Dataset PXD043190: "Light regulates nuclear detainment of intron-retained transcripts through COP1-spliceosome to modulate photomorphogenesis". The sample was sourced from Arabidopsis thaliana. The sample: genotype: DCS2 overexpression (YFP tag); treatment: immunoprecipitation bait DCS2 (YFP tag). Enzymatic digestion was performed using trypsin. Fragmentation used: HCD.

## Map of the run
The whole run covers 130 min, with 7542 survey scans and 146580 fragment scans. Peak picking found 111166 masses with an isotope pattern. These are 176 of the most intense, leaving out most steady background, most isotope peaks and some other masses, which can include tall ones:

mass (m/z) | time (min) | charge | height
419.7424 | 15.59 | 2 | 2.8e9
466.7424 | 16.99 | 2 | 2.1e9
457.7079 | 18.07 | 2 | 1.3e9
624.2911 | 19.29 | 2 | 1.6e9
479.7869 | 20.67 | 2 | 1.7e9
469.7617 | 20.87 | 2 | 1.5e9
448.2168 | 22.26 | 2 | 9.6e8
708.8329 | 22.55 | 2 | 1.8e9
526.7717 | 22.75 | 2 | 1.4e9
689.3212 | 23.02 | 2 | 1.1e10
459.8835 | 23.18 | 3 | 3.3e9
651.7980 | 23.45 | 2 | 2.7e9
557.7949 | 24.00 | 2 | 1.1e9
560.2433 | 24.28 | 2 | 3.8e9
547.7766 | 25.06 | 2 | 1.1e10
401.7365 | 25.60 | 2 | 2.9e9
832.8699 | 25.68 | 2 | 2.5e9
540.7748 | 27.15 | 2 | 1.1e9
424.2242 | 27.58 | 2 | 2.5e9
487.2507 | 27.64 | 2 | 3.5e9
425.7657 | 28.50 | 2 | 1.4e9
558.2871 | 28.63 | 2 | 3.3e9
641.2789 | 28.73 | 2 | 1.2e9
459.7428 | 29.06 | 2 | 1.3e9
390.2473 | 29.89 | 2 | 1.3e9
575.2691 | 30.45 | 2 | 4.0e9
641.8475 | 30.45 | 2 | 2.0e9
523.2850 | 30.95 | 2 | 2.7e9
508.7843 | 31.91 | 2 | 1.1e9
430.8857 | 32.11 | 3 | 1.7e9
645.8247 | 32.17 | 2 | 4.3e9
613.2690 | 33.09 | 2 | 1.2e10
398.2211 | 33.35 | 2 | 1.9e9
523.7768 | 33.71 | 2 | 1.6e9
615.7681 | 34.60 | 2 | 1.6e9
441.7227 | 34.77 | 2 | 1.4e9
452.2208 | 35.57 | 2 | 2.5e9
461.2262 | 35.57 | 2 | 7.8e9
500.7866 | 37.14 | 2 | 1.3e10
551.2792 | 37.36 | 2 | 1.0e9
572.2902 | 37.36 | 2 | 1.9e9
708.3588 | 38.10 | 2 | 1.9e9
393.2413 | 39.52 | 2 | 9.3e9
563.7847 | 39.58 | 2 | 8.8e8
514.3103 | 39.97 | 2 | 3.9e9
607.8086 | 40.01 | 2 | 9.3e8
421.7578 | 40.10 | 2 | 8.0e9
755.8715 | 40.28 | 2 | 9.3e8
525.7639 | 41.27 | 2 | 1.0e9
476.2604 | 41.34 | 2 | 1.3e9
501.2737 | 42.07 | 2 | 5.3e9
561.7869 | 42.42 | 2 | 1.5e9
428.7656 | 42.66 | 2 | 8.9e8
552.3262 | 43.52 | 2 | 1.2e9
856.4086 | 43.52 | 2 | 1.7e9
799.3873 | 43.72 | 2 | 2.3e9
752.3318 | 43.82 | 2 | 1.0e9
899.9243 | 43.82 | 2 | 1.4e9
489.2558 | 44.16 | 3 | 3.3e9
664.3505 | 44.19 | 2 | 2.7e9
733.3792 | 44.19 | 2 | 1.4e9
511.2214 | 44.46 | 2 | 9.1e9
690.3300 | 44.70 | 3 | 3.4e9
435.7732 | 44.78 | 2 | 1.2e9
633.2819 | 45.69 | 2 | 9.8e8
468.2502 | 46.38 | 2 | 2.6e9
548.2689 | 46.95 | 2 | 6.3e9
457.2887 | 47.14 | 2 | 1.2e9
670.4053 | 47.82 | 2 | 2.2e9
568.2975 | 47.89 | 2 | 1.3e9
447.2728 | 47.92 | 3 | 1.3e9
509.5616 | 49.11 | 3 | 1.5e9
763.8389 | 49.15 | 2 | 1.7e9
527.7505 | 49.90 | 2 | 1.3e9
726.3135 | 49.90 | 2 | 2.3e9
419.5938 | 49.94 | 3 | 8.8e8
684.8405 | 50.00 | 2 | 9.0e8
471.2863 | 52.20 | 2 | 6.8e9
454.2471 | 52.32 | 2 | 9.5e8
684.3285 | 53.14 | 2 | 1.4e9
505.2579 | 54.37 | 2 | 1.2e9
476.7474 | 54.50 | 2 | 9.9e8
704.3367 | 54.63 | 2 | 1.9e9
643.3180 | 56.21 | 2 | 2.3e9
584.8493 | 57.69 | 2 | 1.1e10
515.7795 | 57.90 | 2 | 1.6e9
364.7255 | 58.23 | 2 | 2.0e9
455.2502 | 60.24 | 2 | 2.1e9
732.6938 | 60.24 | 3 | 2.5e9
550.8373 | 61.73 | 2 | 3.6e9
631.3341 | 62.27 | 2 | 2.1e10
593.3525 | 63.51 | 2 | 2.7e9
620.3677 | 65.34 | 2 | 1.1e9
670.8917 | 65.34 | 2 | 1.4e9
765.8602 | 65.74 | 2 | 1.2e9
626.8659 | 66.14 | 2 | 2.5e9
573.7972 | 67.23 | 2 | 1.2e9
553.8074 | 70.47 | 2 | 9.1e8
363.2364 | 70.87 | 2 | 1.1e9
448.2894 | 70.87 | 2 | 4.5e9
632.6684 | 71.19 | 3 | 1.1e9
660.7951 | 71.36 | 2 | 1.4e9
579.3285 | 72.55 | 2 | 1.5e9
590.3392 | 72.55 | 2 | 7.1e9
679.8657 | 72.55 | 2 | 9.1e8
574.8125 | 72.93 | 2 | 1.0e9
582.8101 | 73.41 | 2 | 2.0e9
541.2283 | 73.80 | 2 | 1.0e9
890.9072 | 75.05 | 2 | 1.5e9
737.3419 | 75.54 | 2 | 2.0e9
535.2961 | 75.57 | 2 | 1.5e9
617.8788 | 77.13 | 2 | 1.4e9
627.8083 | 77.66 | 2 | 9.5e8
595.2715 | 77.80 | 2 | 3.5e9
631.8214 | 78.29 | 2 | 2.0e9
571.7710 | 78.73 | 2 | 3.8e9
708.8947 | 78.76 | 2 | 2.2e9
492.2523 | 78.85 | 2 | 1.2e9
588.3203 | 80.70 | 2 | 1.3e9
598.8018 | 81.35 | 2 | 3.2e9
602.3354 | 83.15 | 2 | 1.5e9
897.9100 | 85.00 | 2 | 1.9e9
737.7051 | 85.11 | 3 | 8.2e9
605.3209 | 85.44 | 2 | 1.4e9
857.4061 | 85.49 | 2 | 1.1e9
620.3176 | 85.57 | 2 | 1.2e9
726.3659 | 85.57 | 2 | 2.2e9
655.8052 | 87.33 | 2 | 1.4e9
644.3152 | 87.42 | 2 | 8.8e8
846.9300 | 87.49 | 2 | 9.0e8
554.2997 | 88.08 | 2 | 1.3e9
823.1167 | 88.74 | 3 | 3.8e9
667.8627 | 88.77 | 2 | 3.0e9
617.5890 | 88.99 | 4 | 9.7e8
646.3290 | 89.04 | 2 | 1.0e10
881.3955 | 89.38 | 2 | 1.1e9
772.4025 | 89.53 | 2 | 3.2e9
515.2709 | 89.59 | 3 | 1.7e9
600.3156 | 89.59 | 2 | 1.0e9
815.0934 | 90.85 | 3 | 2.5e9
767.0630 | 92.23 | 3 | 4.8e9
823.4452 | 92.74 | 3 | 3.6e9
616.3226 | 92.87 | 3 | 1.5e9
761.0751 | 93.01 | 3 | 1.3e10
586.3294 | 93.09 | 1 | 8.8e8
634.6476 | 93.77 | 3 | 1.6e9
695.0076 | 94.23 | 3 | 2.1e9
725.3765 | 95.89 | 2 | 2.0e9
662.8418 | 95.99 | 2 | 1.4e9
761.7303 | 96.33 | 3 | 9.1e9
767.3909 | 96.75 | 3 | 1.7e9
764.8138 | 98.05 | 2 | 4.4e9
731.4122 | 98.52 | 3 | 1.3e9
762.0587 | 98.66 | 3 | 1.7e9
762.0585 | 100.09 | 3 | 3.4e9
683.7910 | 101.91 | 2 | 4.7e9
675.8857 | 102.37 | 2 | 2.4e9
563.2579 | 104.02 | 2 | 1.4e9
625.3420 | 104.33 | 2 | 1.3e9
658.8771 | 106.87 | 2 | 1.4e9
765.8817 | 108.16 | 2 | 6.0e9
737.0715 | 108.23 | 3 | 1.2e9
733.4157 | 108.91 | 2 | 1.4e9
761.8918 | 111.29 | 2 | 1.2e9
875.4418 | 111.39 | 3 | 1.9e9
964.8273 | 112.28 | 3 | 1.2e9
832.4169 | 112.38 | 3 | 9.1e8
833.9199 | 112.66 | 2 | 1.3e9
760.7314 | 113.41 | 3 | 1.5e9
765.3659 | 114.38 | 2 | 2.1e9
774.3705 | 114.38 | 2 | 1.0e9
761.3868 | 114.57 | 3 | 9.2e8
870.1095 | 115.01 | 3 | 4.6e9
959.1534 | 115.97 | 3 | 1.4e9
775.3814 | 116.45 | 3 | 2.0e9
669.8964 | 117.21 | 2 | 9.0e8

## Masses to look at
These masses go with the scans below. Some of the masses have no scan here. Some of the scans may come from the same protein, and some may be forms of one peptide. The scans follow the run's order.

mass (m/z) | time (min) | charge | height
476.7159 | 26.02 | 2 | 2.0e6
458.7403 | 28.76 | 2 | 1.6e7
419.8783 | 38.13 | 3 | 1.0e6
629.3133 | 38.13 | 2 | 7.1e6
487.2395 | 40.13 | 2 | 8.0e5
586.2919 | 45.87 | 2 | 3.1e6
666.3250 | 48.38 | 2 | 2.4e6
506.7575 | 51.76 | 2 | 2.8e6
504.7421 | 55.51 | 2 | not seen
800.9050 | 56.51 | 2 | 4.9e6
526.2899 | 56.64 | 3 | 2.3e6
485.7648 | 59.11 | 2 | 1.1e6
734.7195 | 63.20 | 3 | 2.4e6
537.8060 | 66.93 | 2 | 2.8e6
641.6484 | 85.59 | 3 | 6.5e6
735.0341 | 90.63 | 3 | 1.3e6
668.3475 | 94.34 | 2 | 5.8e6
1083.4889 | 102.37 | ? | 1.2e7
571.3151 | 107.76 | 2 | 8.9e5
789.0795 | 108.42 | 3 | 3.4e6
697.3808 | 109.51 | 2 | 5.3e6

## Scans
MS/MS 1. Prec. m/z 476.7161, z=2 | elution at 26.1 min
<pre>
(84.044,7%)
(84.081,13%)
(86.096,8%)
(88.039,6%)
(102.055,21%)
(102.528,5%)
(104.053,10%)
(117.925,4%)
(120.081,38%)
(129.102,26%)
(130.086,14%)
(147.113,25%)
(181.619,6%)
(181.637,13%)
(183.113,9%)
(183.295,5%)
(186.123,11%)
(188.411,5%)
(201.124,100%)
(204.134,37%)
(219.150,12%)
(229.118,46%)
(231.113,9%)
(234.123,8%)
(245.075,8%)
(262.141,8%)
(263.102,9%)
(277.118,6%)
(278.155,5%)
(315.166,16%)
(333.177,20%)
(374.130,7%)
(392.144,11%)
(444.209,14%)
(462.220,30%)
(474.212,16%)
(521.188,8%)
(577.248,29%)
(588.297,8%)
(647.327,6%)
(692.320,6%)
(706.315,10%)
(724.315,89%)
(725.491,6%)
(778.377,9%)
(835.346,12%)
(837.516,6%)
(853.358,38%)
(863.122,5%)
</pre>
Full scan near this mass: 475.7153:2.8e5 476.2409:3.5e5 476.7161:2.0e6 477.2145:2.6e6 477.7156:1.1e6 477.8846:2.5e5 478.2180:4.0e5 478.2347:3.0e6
Proposed peptide: VEFDEEGK (0.99)
Protein: Guanosine nucleotide diphosphate dissociation inhibitor 1 (GDI1, Q96254)
Explained peaks: y1 = 147.113, y2 = 204.134, y3 = 333.177, y4 = 462.220, y5 = 577.248, y6 = 724.315, y7 = 853.358, b2 = 229.118, y1-18 = 129.102, y1-17 = 130.086, y2-18 = 186.123, y3-18 = 315.166, y4-18 = 444.209, y7-18 = 835.346, a2 = 201.124, DE internal = 245.075, FD internal = 263.102, EF internal = 277.118, EFD internal = 392.144, EFDE internal = 521.188, immonium E-18 = 84.044, immonium K-17 = 84.081, immonium D = 88.039, immonium E = 102.055, immonium F = 120.081

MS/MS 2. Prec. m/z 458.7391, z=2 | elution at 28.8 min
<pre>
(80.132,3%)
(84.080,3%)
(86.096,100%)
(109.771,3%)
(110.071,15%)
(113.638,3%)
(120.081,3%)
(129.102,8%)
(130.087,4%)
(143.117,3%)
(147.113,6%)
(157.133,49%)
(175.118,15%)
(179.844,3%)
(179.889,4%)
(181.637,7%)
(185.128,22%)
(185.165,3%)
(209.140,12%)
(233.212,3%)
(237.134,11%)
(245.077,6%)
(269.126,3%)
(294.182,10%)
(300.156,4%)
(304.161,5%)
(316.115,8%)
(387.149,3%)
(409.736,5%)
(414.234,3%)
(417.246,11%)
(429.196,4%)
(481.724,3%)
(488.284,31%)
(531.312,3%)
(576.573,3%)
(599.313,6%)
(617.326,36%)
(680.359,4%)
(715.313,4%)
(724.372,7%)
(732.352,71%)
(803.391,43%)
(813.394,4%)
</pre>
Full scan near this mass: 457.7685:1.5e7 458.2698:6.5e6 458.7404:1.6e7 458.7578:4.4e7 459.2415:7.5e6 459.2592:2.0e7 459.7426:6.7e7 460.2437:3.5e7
Proposed peptide: LADEALER (0.99)
Protein: Uncharacterized aarF domain-containing protein kinase At1g71810, chloroplastic (At1g71810, Q94BU1)
Explained peaks: y1 = 175.118, y2 = 304.161, y3 = 417.246, y4 = 488.284, y5 = 617.326, y6 = 732.352, y7 = 803.391, b2 = 185.128, b3 = 300.156, b4 = 429.196, y5-18 = 599.313, a2 = 157.133, DE internal = 245.077, ADE internal = 316.115, ADEA internal = 387.149, immonium L/I = 86.096

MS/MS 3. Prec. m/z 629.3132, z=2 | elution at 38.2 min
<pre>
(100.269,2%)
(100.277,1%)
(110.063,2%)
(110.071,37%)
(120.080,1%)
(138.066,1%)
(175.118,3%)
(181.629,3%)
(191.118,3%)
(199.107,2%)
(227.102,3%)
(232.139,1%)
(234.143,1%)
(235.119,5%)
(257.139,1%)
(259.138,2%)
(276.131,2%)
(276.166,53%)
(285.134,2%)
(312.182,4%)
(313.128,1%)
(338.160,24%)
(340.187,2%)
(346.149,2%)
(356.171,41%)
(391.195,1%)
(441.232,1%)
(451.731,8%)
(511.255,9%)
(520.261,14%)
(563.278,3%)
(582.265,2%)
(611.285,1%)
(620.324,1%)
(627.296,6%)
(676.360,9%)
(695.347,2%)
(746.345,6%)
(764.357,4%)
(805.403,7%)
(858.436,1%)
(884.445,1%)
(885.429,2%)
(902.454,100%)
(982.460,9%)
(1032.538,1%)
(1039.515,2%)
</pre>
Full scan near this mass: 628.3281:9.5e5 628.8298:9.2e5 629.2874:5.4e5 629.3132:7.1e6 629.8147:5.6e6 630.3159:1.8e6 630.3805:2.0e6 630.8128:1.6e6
Proposed peptide: AFHPELTADTR (0.99)
Protein: Probable pyridoxal 5'-phosphate synthase subunit PDX2 (PDX2, Q8LAD0)
Explained peaks: y1 = 175.118, y2 = 276.166, y3 = 391.195, y5 = 563.278, y6 = 676.360, y7 = 805.403, y8 = 902.454, y8^2 = 451.731, y9 = 1039.515, y9^2 = 520.261, b3 = 356.171, b5 = 582.265, b6 = 695.347, b9 = 982.460, y2-17 = 259.138, y8-18 = 884.445, y8-17 = 885.429, y9-18^2 = 511.255, b3-18 = 338.160, a2 = 191.118, PE-28 internal = 199.107, PE internal = 227.102, HP internal = 235.119, FH-28 internal = 257.139, FH internal = 285.134, PEL internal = 340.187, PELT internal = 441.232, PELTAD internal = 627.296, immonium H = 110.071, immonium F = 120.080

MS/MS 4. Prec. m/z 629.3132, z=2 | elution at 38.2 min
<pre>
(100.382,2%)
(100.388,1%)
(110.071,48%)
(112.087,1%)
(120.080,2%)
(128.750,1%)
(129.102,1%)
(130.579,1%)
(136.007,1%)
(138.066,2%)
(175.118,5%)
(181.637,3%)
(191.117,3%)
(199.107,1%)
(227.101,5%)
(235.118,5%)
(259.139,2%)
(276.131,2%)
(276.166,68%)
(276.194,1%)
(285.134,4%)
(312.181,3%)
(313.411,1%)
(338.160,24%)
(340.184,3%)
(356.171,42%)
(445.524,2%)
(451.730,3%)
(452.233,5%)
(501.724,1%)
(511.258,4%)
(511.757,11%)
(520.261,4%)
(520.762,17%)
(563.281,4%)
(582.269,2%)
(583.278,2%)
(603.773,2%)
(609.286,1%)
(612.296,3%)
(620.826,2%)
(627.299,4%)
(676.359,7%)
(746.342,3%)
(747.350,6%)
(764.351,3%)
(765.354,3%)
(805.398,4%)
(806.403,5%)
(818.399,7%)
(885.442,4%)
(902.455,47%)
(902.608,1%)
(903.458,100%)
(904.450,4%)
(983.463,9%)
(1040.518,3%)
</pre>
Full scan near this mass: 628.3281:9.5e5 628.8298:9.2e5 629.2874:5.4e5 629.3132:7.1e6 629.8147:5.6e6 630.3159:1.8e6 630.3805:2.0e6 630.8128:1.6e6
Same precursor as scan 3 and at about the same time. The peaks in common include scan 3's y1, y2, y5, y6, y7, y8, y8^2 and y9^2.
Proposed peptide: AFHPELTADTR (0.99)
Protein: Probable pyridoxal 5'-phosphate synthase subunit PDX2 (PDX2, Q8LAD0)
Explained peaks: y1 = 175.118, y2 = 276.166, y5 = 563.281, y6 = 676.359, y7 = 805.398, y8 = 902.455, y8^2 = 451.730, y9^2 = 520.261, b3 = 356.171, b5 = 582.269, y2-17 = 259.139, y9-18^2 = 511.258, b3-18 = 338.160, a2 = 191.117, PE-28 internal = 199.107, PE internal = 227.101, HP internal = 235.118, FH internal = 285.134, PEL internal = 340.184, PELTAD internal = 627.299, immonium H = 110.071, immonium R-17 = 112.087, immonium F = 120.080

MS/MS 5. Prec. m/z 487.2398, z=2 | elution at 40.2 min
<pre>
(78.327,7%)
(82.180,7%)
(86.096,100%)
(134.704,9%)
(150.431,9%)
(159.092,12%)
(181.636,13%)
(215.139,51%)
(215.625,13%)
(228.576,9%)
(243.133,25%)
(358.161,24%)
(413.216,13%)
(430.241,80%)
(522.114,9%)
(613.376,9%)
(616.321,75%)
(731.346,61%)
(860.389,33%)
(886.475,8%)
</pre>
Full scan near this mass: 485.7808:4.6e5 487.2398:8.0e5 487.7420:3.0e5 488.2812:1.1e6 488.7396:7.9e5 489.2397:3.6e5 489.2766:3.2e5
Proposed peptide: IEDWPTGR (0.99)
Protein: Calcium-transporting ATPase 4, endoplasmic reticulum-type (ECA4, Q9XES1)
Explained peaks: y4 = 430.241, y4^2 = 215.625, y5 = 616.321, y6 = 731.346, y7 = 860.389, b2 = 243.133, b3 = 358.161, y4-17 = 413.216, a2 = 215.139, immonium L/I = 86.096, immonium W = 159.092

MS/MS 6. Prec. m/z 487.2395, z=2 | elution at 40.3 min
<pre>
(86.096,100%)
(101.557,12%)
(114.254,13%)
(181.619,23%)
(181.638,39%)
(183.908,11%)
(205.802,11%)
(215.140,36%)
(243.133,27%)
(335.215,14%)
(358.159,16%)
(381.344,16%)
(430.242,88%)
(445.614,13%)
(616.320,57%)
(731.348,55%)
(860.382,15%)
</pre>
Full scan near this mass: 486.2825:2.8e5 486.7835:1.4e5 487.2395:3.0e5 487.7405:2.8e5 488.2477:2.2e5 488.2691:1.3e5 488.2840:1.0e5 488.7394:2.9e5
The same precursor as scan 5 and at about the same time. Shared peaks include scan 5's b2, b3, y4, y5, y6 and y7.
Proposed peptide: IEDWPTGR (0.99)
Protein: Calcium-transporting ATPase 4, endoplasmic reticulum-type (ECA4, Q9XES1)
Explained peaks: y4 = 430.242, y5 = 616.320, y6 = 731.348, y7 = 860.382, b2 = 243.133, b3 = 358.159, a2 = 215.140, immonium L/I = 86.096

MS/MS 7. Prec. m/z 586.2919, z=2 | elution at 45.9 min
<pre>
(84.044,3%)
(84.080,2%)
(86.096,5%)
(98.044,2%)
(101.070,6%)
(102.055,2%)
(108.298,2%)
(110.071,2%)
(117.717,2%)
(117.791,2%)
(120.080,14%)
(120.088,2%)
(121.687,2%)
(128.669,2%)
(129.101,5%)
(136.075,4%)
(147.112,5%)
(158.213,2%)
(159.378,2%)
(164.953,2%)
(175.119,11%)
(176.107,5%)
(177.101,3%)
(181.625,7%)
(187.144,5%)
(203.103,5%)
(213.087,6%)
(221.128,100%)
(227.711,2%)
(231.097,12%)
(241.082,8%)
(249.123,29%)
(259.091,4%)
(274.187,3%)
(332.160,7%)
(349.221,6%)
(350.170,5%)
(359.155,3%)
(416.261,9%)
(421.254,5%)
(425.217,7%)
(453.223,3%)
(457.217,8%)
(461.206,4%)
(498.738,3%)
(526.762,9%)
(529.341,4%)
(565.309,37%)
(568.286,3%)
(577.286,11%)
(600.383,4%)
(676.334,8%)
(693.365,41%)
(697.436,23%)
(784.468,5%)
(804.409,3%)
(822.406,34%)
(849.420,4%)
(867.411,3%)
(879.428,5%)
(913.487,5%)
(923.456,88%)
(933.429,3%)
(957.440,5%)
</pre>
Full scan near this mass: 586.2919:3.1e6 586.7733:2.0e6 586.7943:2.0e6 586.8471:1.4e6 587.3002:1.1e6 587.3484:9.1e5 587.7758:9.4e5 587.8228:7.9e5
Proposed peptide: TFTEQGSFVR (0.99)
Protein: Uncharacterized aarF domain-containing protein kinase At1g71810, chloroplastic (At1g71810, Q94BU1)
Explained peaks: y1 = 175.119, y2 = 274.187, y3 = 421.254, y5 = 565.309, y6 = 693.365, y7 = 822.406, y8 = 923.456, b2 = 249.123, b3 = 350.170, y6-17 = 676.334, y8-18^2 = 453.223, y9-18^2 = 526.762, b3-18 = 332.160, b4-18 = 461.206, a2 = 221.128, parent-18^2 = 577.286, TE-28 internal = 203.103, TE-18 internal = 213.087, TE internal = 231.097, TEQ internal = 359.155, immonium E-18 = 84.044, immonium Q = 101.070, immonium E = 102.055, immonium F = 120.080

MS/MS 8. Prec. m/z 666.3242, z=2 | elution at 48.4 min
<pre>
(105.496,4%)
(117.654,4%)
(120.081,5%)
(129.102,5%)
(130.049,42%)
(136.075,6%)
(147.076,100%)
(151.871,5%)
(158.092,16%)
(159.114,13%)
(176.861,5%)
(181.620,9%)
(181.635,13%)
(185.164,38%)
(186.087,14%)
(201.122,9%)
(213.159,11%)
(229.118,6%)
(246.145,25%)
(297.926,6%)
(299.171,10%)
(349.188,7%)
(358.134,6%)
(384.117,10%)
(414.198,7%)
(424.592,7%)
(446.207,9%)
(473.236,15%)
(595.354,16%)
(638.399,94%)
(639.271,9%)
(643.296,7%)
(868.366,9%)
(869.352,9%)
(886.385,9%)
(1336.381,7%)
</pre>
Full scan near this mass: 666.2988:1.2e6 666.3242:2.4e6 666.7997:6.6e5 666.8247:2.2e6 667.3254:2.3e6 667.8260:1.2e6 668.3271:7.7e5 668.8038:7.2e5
Proposed peptide: NAIDNQTEVTVQ (0.99)
Protein: Phototropin-1 (PHOT1, O48963)
Explained peaks: y1 = 147.076, y2 = 246.145, b2 = 186.087, b3 = 299.171, b4 = 414.198, b8 = 886.385, y1-17 = 130.049, y2-17 = 229.118, b6-17 = 639.271, a2 = 158.092, VT internal = 201.122, DNQ internal = 358.134

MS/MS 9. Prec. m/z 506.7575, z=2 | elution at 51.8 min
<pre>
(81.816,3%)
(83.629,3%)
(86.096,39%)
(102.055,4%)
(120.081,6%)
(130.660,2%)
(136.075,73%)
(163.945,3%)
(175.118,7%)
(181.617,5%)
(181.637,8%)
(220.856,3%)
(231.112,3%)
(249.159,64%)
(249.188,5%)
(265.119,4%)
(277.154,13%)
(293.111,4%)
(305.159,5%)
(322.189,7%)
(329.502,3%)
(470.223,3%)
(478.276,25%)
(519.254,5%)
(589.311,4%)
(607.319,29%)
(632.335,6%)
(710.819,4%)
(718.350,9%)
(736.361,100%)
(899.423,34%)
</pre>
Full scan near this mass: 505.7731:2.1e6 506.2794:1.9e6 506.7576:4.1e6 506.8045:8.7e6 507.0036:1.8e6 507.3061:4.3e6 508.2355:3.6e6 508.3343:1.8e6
Proposed peptide: LYEEGVFR (0.99)
Protein: Uncharacterized aarF domain-containing protein kinase At1g71810, chloroplastic (At1g71810, Q94BU1)
Explained peaks: y1 = 175.118, y2 = 322.189, y4 = 478.276, y5 = 607.319, y6 = 736.361, y7 = 899.423, b2 = 277.154, y2-17 = 305.159, y5-18 = 589.311, y6-18 = 718.350, a2 = 249.159, YE-28 internal = 265.119, YE internal = 293.111, immonium L/I = 86.096, immonium E = 102.055, immonium F = 120.081, immonium Y = 136.075

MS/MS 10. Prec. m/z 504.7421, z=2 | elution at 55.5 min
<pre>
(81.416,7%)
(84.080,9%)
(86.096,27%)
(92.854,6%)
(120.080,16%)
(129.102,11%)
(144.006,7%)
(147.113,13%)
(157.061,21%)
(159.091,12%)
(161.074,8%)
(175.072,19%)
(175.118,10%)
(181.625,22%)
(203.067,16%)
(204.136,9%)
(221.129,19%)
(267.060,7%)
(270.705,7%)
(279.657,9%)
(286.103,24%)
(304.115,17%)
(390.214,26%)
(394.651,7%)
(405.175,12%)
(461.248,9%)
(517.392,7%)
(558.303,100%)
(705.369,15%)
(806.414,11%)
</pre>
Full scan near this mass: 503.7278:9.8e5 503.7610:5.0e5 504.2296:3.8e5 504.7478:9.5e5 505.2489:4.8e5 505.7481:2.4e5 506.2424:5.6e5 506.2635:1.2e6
Proposed peptide: SDTFPAWGK (0.99)
Protein: Calcium-transporting ATPase 4, endoplasmic reticulum-type (ECA4, Q9XES1)
Explained peaks: y1 = 147.113, y2 = 204.136, y3 = 390.214, y4 = 461.248, y5 = 558.303, y5^2 = 279.657, y6 = 705.369, y7 = 806.414, b2 = 203.067, b3 = 304.115, y1-18 = 129.102, b3-18 = 286.103, a2 = 175.072, immonium K-17 = 84.080, immonium F = 120.080, immonium W = 159.091

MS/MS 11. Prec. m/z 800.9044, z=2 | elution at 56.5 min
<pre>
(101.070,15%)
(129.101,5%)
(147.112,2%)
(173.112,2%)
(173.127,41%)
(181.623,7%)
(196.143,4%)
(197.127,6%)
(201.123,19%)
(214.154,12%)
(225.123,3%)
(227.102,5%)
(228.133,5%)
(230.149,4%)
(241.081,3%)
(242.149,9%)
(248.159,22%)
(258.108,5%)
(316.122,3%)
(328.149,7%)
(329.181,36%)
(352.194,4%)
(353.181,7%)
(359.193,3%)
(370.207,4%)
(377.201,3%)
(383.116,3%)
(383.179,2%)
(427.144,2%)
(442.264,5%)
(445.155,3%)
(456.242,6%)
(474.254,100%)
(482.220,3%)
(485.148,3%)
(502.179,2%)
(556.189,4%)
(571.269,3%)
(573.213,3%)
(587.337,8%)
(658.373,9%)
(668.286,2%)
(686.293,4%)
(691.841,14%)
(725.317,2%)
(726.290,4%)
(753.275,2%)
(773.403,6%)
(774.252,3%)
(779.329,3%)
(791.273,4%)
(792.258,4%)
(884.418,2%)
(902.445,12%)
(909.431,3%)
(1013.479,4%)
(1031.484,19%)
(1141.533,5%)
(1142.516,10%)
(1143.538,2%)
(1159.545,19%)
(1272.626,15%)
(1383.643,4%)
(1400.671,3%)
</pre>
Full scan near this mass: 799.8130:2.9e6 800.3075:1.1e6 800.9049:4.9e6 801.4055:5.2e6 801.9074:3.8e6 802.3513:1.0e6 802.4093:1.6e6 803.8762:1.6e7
Proposed peptide: TVQIQEEDALPETK (0.99)
Protein: Probable pyridoxal 5'-phosphate synthase subunit PDX2 (PDX2, Q8LAD0)
Explained peaks: y1 = 147.112, y2 = 248.159, y3 = 377.201, y4 = 474.254, y5 = 587.337, y6 = 658.373, y7 = 773.403, y8 = 902.445, y9 = 1031.484, y10 = 1159.545, y11 = 1272.626, b2 = 201.123, b3 = 329.181, b4 = 442.264, y1-18 = 129.101, y2-18 = 230.149, y3-18 = 359.193, y4-18 = 456.242, y9-18 = 1013.479, y10-18 = 1141.533, y10-17 = 1142.516, y10-18^2 = 571.269, y12-18^2 = 691.841, a2 = 173.127, QI-28 internal = 214.154, PE internal = 227.102, VQ internal = 228.133, QI internal = 242.149, QE internal = 258.108, PET internal = 328.149, QIQ internal = 370.207, EEDA internal = 445.155, QEED internal = 502.179, immonium Q = 101.070

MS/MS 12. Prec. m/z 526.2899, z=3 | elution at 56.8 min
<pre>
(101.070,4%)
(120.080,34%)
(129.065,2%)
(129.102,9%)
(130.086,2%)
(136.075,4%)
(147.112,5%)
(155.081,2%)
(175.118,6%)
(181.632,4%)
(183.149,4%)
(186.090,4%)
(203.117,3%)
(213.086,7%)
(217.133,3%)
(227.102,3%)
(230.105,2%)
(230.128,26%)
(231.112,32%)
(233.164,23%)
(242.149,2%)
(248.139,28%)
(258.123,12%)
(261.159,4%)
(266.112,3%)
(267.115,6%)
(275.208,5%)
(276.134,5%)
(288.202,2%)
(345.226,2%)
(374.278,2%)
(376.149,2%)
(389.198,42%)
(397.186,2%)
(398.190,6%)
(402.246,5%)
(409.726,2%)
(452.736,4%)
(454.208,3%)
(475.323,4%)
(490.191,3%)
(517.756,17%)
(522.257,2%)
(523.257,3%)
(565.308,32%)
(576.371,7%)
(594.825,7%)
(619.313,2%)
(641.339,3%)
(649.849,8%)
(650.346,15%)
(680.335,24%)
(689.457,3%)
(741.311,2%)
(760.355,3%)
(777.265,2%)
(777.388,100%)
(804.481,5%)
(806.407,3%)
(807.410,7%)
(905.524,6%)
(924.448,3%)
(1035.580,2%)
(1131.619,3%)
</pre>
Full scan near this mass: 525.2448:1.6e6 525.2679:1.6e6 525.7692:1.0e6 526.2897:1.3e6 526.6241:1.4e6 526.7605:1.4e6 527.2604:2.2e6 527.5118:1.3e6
Proposed peptide: FLQGPETDLTTVKK (0.99)
Protein: Phototropin-1 (PHOT1, O48963)
Explained peaks: y1 = 147.112, y2 = 275.208, y3 = 374.278, y4 = 475.323, y5 = 576.371, y6 = 689.457, y6^2 = 345.226, y7 = 804.481, y8 = 905.524, y10 = 1131.619, y11^2 = 594.825, b2 = 261.159, y1-18 = 129.102, y1-17 = 130.086, y12-18^2 = 649.849, y12-17^2 = 650.346, a2 = 233.164, immonium Q = 101.070, immonium F = 120.080

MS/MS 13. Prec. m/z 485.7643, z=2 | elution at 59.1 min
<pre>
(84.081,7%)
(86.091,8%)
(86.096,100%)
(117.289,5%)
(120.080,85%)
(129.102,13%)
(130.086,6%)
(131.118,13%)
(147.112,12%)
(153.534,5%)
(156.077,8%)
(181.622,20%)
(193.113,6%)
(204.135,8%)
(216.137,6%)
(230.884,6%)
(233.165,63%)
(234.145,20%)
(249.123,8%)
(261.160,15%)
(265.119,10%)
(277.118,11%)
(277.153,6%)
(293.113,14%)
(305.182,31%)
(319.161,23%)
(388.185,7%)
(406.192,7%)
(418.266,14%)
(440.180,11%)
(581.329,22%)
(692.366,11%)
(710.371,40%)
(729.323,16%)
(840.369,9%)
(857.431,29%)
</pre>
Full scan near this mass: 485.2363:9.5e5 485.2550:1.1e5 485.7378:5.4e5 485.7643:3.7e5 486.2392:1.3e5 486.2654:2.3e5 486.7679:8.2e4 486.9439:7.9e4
Proposed peptide: LFEYIASK (0.99)
Protein: hypothetical protein (At2g41380, A0A178VRY6)
Explained peaks: y1 = 147.112, y2 = 234.145, y3 = 305.182, y4 = 418.266, y5 = 581.329, y6 = 710.371, b2 = 261.160, y1-18 = 129.102, y1-17 = 130.086, y2-18 = 216.137, y6-18 = 692.366, a2 = 233.165, FE-28 internal = 249.123, EY-28 internal = 265.119, FE internal = 277.118, YI internal = 277.153, EY internal = 293.113, FEY internal = 440.180, immonium K-17 = 84.081, immonium L/I = 86.096, immonium F = 120.080

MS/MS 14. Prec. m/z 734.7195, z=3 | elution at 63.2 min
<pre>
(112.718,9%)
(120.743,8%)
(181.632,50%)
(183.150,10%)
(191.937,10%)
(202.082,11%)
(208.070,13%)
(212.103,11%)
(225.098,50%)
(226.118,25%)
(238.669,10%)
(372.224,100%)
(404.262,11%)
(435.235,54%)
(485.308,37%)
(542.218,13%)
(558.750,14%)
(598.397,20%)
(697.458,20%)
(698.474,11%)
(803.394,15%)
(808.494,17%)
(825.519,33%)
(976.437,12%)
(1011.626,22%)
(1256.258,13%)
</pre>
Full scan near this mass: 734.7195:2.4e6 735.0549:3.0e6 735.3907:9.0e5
Proposed peptide: SHPIPNTNDSQSVQVILPQK (0.90)
Protein: Guanosine nucleotide diphosphate dissociation inhibitor 1 (GDI1, Q96254)
Explained peaks: y3 = 372.224, y4 = 485.308, y5 = 598.397, y6 = 697.458, y7 = 825.519, y9 = 1011.626, b2 = 225.098, b4 = 435.235, y7-17 = 808.494, PN internal = 212.103, PQ internal = 226.118, PNTND internal = 542.218

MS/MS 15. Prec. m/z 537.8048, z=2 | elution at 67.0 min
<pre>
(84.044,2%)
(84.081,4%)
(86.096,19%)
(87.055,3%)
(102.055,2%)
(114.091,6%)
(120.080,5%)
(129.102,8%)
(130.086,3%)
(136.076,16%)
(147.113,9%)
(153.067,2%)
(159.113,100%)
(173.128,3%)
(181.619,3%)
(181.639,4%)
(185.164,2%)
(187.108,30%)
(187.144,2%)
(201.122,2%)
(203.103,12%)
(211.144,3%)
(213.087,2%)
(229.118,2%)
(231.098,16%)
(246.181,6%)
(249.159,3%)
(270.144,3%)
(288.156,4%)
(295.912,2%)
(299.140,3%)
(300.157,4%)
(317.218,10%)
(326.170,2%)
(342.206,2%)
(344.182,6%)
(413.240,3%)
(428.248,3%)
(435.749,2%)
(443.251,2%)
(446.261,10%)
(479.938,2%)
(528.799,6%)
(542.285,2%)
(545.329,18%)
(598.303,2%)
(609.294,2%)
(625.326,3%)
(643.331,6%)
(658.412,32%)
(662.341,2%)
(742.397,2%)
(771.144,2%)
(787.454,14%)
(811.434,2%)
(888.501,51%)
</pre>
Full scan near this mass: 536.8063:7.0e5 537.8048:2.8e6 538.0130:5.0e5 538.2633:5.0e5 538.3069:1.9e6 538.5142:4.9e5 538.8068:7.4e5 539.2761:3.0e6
Proposed peptide: SVTELVEAVK (0.99)
Protein: Phototropin-1 (PHOT1, O48963)
Explained peaks: y1 = 147.113, y2 = 246.181, y3 = 317.218, y4 = 446.261, y5 = 545.329, y6 = 658.412, y7 = 787.454, y8 = 888.501, b2 = 187.108, b3 = 288.156, y1-18 = 129.102, y1-17 = 130.086, y4-18 = 428.248, y8-18^2 = 435.749, b3-18 = 270.144, a2 = 159.113, parent-18^2 = 528.799, VT-28 internal = 173.128, VT internal = 201.122, TE-28 internal = 203.103, TE-18 internal = 213.087, VE internal = 229.118, TE internal = 231.098, VEA internal = 300.157, TEL-18 internal = 326.170, TEL internal = 344.182, LVEA internal = 413.240, VTEL internal = 443.251, immonium E-18 = 84.044, immonium K-17 = 84.081, immonium L/I = 86.096, immonium E = 102.055

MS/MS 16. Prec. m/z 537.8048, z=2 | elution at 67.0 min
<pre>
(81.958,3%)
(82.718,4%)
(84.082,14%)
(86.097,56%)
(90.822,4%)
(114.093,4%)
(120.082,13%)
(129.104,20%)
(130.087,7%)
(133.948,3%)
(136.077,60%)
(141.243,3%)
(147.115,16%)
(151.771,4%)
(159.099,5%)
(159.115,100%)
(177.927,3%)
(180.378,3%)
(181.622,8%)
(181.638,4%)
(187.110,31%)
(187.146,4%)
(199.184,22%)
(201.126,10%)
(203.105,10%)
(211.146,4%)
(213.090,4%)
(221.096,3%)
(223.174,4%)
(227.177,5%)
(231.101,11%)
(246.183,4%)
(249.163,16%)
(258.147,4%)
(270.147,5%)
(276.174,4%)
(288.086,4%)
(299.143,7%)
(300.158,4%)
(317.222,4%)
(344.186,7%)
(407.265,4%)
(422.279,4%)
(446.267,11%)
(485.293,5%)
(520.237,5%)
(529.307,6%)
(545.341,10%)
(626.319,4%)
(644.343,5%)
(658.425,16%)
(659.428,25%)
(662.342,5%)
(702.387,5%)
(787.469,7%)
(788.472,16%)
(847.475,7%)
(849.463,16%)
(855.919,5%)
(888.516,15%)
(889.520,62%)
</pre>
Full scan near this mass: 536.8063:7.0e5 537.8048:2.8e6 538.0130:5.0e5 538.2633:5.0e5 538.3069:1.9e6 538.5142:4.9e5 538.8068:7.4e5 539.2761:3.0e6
Same precursor as scan 15 and at about the same time. Recurring here: that scan's y1, y2, y3, y4, y5, y6, y7 and y8.
Proposed peptide: SVTELVEAVK (0.99)
Protein: Phototropin-1 (PHOT1, O48963)
Explained peaks: y1 = 147.115, y2 = 246.183, y3 = 317.222, y4 = 446.267, y5 = 545.341, y6 = 658.425, y7 = 787.469, y8 = 888.516, b2 = 187.110, y1-18 = 129.104, y1-17 = 130.087, y9-18^2 = 485.293, b3-18 = 270.147, a2 = 159.115, parent-17^2 = 529.307, VEA internal = 300.158, TEL internal = 344.186, immonium K-17 = 84.082, immonium L/I = 86.097

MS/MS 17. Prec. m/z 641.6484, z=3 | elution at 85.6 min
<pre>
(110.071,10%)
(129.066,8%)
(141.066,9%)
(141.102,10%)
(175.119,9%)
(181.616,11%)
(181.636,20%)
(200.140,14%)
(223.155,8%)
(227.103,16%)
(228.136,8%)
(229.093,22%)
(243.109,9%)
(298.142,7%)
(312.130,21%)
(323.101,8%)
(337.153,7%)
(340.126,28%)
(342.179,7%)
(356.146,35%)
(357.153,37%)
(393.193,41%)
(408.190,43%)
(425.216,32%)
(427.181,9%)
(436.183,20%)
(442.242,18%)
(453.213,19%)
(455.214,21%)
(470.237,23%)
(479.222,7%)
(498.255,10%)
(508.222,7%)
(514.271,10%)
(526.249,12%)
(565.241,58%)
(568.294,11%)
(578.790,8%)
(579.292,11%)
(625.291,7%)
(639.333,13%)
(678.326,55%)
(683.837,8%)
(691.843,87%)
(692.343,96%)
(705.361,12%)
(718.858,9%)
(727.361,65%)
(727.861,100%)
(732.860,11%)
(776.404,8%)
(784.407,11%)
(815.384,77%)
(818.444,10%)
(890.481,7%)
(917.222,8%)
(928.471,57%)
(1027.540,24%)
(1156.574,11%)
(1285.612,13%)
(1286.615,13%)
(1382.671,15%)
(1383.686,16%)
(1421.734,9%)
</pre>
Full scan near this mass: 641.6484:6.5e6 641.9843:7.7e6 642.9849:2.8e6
Proposed peptide: AGNNIAPEEVLHIGDSMR (0.99)
Protein: hypothetical protein (At5g44730, A0A178UJ81)
Explained peaks: y1 = 175.119, y3 = 393.193, y4 = 508.222, y5 = 565.241, y6 = 678.326, y7 = 815.384, y7^2 = 408.190, y8 = 928.471, y9 = 1027.540, y9^2 = 514.271, y10 = 1156.574, y10^2 = 578.790, y11 = 1285.612, y12 = 1382.671, y12^2 = 691.843, y13^2 = 727.361, b2 = 129.066, b3 = 243.109, b4 = 357.153, b5 = 470.237, b4-17 = 340.126, b5-17 = 453.213, a5 = 442.242, NI-28 internal = 200.140, PE internal = 227.103, NI internal = 228.136, NN internal = 229.093, APE internal = 298.142, NNI internal = 342.179, PEE internal = 356.146, APEE internal = 427.181, PEEV internal = 455.214, PEEVLH internal = 705.361, immonium H = 110.071, y10^2 iso1 = 579.292, y12^2 iso1 = 692.343, y13^2 iso1 = 727.861, y11 iso1 = 1286.615, y12 iso1 = 1383.686

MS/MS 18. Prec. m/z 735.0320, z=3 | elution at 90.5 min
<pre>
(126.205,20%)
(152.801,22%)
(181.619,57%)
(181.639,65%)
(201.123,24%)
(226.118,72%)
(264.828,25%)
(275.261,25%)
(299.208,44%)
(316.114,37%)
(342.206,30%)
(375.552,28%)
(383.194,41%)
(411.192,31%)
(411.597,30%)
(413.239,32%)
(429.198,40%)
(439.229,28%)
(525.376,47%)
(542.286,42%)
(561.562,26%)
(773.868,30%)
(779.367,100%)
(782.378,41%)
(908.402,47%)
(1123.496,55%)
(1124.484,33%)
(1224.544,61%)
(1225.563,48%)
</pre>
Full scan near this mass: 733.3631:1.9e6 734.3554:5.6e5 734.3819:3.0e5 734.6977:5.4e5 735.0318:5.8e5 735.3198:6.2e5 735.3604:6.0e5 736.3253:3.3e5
Proposed peptide: EADILVPQLTSQEGGPETYR (0.90)
Protein: Probable pyridoxal 5'-phosphate synthase subunit PDX2 (PDX2, Q8LAD0)
Explained peaks: y3 = 439.229, y7 = 779.367, y8 = 908.402, y10 = 1123.496, y11 = 1224.544, b3 = 316.114, b4 = 429.198, b5 = 542.286, b4-18 = 411.192, ADIL internal = 413.239

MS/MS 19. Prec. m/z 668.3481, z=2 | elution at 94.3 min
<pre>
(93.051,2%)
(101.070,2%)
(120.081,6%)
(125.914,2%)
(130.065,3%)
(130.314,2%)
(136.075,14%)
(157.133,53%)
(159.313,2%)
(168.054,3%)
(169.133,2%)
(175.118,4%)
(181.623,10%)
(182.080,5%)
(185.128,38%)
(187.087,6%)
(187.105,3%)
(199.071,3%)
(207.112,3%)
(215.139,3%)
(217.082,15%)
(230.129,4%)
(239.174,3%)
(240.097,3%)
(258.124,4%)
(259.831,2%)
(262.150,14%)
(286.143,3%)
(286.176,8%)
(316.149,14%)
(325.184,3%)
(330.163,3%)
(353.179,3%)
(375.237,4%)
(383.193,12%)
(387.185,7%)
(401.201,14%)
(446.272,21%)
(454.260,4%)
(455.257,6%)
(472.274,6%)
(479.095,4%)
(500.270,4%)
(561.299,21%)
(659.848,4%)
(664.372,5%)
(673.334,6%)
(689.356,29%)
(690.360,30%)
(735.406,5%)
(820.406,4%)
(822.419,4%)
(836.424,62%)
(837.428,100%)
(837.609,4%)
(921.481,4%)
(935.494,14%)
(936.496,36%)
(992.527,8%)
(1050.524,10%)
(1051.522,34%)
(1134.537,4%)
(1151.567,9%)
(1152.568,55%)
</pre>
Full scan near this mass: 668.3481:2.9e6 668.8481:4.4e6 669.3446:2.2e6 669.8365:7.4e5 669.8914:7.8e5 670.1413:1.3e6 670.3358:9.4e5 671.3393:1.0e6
Proposed peptide: ALTDVFQDAISR (0.99)
Protein: Uncharacterized aarF domain-containing protein kinase At1g71810, chloroplastic (At1g71810, Q94BU1)
Explained peaks: y1 = 175.118, y2 = 262.150, y3 = 375.237, y4 = 446.272, y5 = 561.299, y6 = 689.356, y7 = 836.424, y8 = 935.494, y9 = 1050.524, y10 = 1151.567, b2 = 185.128, b3 = 286.176, b4 = 401.201, b5 = 500.270, y10-17 = 1134.537, b4-18 = 383.193, a2 = 157.133, a5 = 472.274, TD-18 internal = 199.071, LT internal = 215.139, TD internal = 217.082, TDV internal = 316.149, LTD internal = 330.163, DAIS internal = 387.185, immonium Q = 101.070, immonium F = 120.081

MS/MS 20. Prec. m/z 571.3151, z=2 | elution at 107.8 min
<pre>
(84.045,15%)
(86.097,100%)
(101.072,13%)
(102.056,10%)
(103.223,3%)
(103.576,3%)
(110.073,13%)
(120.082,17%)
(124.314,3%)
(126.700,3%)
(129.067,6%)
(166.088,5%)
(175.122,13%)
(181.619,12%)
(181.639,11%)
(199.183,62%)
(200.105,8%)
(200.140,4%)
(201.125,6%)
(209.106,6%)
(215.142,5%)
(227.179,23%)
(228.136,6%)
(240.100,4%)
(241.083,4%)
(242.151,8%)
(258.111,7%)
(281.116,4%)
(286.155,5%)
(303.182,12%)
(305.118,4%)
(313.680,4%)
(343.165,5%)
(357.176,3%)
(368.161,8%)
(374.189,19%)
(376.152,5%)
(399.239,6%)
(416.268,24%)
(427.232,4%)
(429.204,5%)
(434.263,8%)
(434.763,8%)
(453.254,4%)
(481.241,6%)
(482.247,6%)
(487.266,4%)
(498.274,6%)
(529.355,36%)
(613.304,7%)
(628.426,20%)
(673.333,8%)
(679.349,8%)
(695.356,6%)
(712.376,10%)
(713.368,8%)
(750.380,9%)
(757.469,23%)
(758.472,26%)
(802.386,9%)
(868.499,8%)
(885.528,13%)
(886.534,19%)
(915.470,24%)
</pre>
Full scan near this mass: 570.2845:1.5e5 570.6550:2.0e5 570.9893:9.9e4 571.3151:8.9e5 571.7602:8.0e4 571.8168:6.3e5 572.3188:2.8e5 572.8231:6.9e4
Proposed peptide: LILEDALHAF (0.99)
Protein: Transcription elongation factor SPT6 homolog (SPT6, A8MS85)
Explained peaks: y1 = 166.088, y3 = 374.189, y4 = 487.266, y6 = 673.333, y7 = 802.386, y8 = 915.470, b2 = 227.179, b8^2 = 453.254, a2 = 199.183, LEDA internal = 429.204, immonium E-18 = 84.045, immonium L/I = 86.097, immonium E = 102.056, immonium H = 110.073, immonium F = 120.082

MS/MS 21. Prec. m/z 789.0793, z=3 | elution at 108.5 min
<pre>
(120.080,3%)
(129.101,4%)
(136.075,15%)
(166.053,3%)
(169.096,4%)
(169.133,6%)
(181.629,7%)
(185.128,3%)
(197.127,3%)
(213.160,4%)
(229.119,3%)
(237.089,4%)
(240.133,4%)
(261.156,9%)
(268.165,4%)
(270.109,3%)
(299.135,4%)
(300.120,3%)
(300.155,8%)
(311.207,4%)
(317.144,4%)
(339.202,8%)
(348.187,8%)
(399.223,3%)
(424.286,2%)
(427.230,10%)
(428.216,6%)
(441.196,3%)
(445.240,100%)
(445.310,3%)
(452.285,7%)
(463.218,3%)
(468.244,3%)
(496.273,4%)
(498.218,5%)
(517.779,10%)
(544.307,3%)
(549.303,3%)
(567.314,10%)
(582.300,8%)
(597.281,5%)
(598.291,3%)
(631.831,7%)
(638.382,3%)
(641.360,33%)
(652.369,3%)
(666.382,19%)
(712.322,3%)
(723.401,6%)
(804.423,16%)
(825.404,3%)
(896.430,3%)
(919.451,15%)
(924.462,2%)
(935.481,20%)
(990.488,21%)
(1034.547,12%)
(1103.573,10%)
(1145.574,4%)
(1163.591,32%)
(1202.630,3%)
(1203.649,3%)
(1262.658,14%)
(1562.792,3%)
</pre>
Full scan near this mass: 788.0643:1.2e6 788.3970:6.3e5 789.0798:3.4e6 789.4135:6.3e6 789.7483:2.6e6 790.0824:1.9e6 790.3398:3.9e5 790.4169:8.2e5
Proposed peptide: APAVLDVGPDVEVLADYPVPSNK (0.98)
Protein: Probable pyridoxal 5'-phosphate synthase subunit PDX2 (PDX2, Q8LAD0)
Explained peaks: y2 = 261.156, y3 = 348.187, y4 = 445.240, y5 = 544.307, y6 = 641.360, y7 = 804.423, y8 = 919.451, y9 = 990.488, y10 = 1103.573, y11 = 1202.630, b2 = 169.096, b3 = 240.133, b4 = 339.202, b5 = 452.285, b6 = 567.314, b7 = 666.382, b8 = 723.401, b10 = 935.481, b11 = 1034.547, b12 = 1163.591, b13 = 1262.658, y1-18 = 129.101, y4-18 = 427.230, y4-17 = 428.216, b6-18 = 549.303, b12-18 = 1145.574, a4 = 311.207, a7 = 638.382, PV-28 internal = 169.133, LA internal = 185.128, PV internal = 197.127, VL internal = 213.160, LD internal = 229.119, PAV internal = 268.165, GPD internal = 270.109, PSN internal = 299.135, LAD internal = 300.155, AVLD internal = 399.223, PDVE internal = 441.196, LADY internal = 463.218, PAVLD internal = 496.273, immonium Y = 136.075

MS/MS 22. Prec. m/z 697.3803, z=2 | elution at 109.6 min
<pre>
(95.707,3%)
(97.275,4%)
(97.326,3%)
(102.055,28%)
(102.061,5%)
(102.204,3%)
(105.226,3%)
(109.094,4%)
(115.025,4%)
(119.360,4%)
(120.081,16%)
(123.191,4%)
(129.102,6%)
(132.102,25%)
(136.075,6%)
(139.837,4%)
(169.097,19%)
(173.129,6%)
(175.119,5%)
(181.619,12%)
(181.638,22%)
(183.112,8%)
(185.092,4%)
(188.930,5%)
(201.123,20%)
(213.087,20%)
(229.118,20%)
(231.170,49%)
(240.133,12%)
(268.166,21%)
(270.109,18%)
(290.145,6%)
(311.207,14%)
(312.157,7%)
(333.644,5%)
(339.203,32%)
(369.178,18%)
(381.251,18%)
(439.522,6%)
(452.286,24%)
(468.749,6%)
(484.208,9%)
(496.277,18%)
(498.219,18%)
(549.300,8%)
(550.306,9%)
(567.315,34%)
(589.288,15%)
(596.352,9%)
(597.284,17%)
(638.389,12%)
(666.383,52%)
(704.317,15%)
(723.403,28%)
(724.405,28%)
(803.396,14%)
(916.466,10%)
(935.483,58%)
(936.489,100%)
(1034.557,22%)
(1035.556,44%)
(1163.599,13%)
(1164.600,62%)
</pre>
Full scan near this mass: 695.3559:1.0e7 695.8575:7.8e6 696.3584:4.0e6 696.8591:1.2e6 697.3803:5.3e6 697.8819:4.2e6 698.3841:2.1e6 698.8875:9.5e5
Against scan 21, the neutral mass is about 971.47 Da lighter. Recurring here: that scan's b4, b5, b6, b7, b8, b10, b11 and b12. Shifted by that mass: scan 21's y10 to 132.102 (y1 here).
Proposed peptide: APAVLDVGPDVEVL (0.99)
Protein: Probable pyridoxal 5'-phosphate synthase subunit PDX2 (PDX2, Q8LAD0)
Explained peaks: y1 = 132.102, y2 = 231.170, b2 = 169.097, b3 = 240.133, b4 = 339.203, b5 = 452.286, b6 = 567.315, b7 = 666.383, b8 = 723.403, b10 = 935.483, b11 = 1034.557, b12 = 1163.599, b6-18 = 549.300, a4 = 311.207, a7 = 638.389, PAV internal = 268.166, GPD internal = 270.109, PDV internal = 312.157, DVGP internal = 369.178, PAVL internal = 381.251, PAVLD internal = 496.277, immonium E = 102.055

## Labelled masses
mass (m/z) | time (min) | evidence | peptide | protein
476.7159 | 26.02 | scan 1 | VEFDEEGK | GDI1
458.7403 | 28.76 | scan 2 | LADEALER | At1g71810
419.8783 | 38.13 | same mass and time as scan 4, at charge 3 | AFHPELTADTR | PDX2
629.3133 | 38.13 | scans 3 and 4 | AFHPELTADTR | PDX2
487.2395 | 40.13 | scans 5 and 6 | IEDWPTGR | ECA4
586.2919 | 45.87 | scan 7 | TFTEQGSFVR | At1g71810
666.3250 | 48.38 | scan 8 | NAIDNQTEVTVQ | PHOT1
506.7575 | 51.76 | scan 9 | LYEEGVFR | At1g71810
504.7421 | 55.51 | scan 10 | SDTFPAWGK | ECA4
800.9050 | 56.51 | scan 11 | TVQIQEEDALPETK | PDX2
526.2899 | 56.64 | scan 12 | FLQGPETDLTTVKK | PHOT1
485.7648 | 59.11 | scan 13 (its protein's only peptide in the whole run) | LFEYIASK | hypothetical protein (A0A178VRY6) (rests on one peptide)
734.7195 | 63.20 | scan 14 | SHPIPNTNDSQSVQVILPQK | GDI1
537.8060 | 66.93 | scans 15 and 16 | SVTELVEAVK | PHOT1
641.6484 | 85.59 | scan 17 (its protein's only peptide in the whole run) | AGNNIAPEEVLHIGDSMR | hypothetical protein (A0A178UJ81) (rests on one peptide)
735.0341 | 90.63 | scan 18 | EADILVPQLTSQEGGPETYR | PDX2
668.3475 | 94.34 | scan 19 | ALTDVFQDAISR | At1g71810
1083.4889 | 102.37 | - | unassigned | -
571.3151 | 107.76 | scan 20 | LILEDALHAF | SPT6
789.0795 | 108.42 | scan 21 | APAVLDVGPDVEVLADYPVPSNK | PDX2
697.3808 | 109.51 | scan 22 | APAVLDVGPDVEVL | PDX2

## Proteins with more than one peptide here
- Scans 1 and 14: 2 peptides of Guanosine nucleotide diphosphate dissociation inhibitor 1 (GDI1, Q96254). These scans cover residues 258-265 and 306-325 of its 445 residues.
- Scans 2, 7, 9 and 19: 4 peptides of Uncharacterized aarF domain-containing protein kinase At1g71810, chloroplastic (At1g71810, Q94BU1). These scans cover residues 104-111, 413-424, 504-511 and 550-559 of its 692 residues.
- Scans 3, 4, 11, 18, 21 and 22: 5 peptides of Probable pyridoxal 5'-phosphate synthase subunit PDX2 (PDX2, Q8LAD0). These scans cover residues 119-138, 144-166, 173-186 and 200-210 of its 255 residues.
- Scans 5, 6 and 10: 2 peptides of Calcium-transporting ATPase 4, endoplasmic reticulum-type (ECA4, Q9XES1). These scans cover residues 21-29 and 425-432 of its 1061 residues.
- Scans 8, 12, 15 and 16: 3 peptides of Phototropin-1 (PHOT1, O48963). These scans cover residues 335-344, 514-527 and 530-541 of its 996 residues.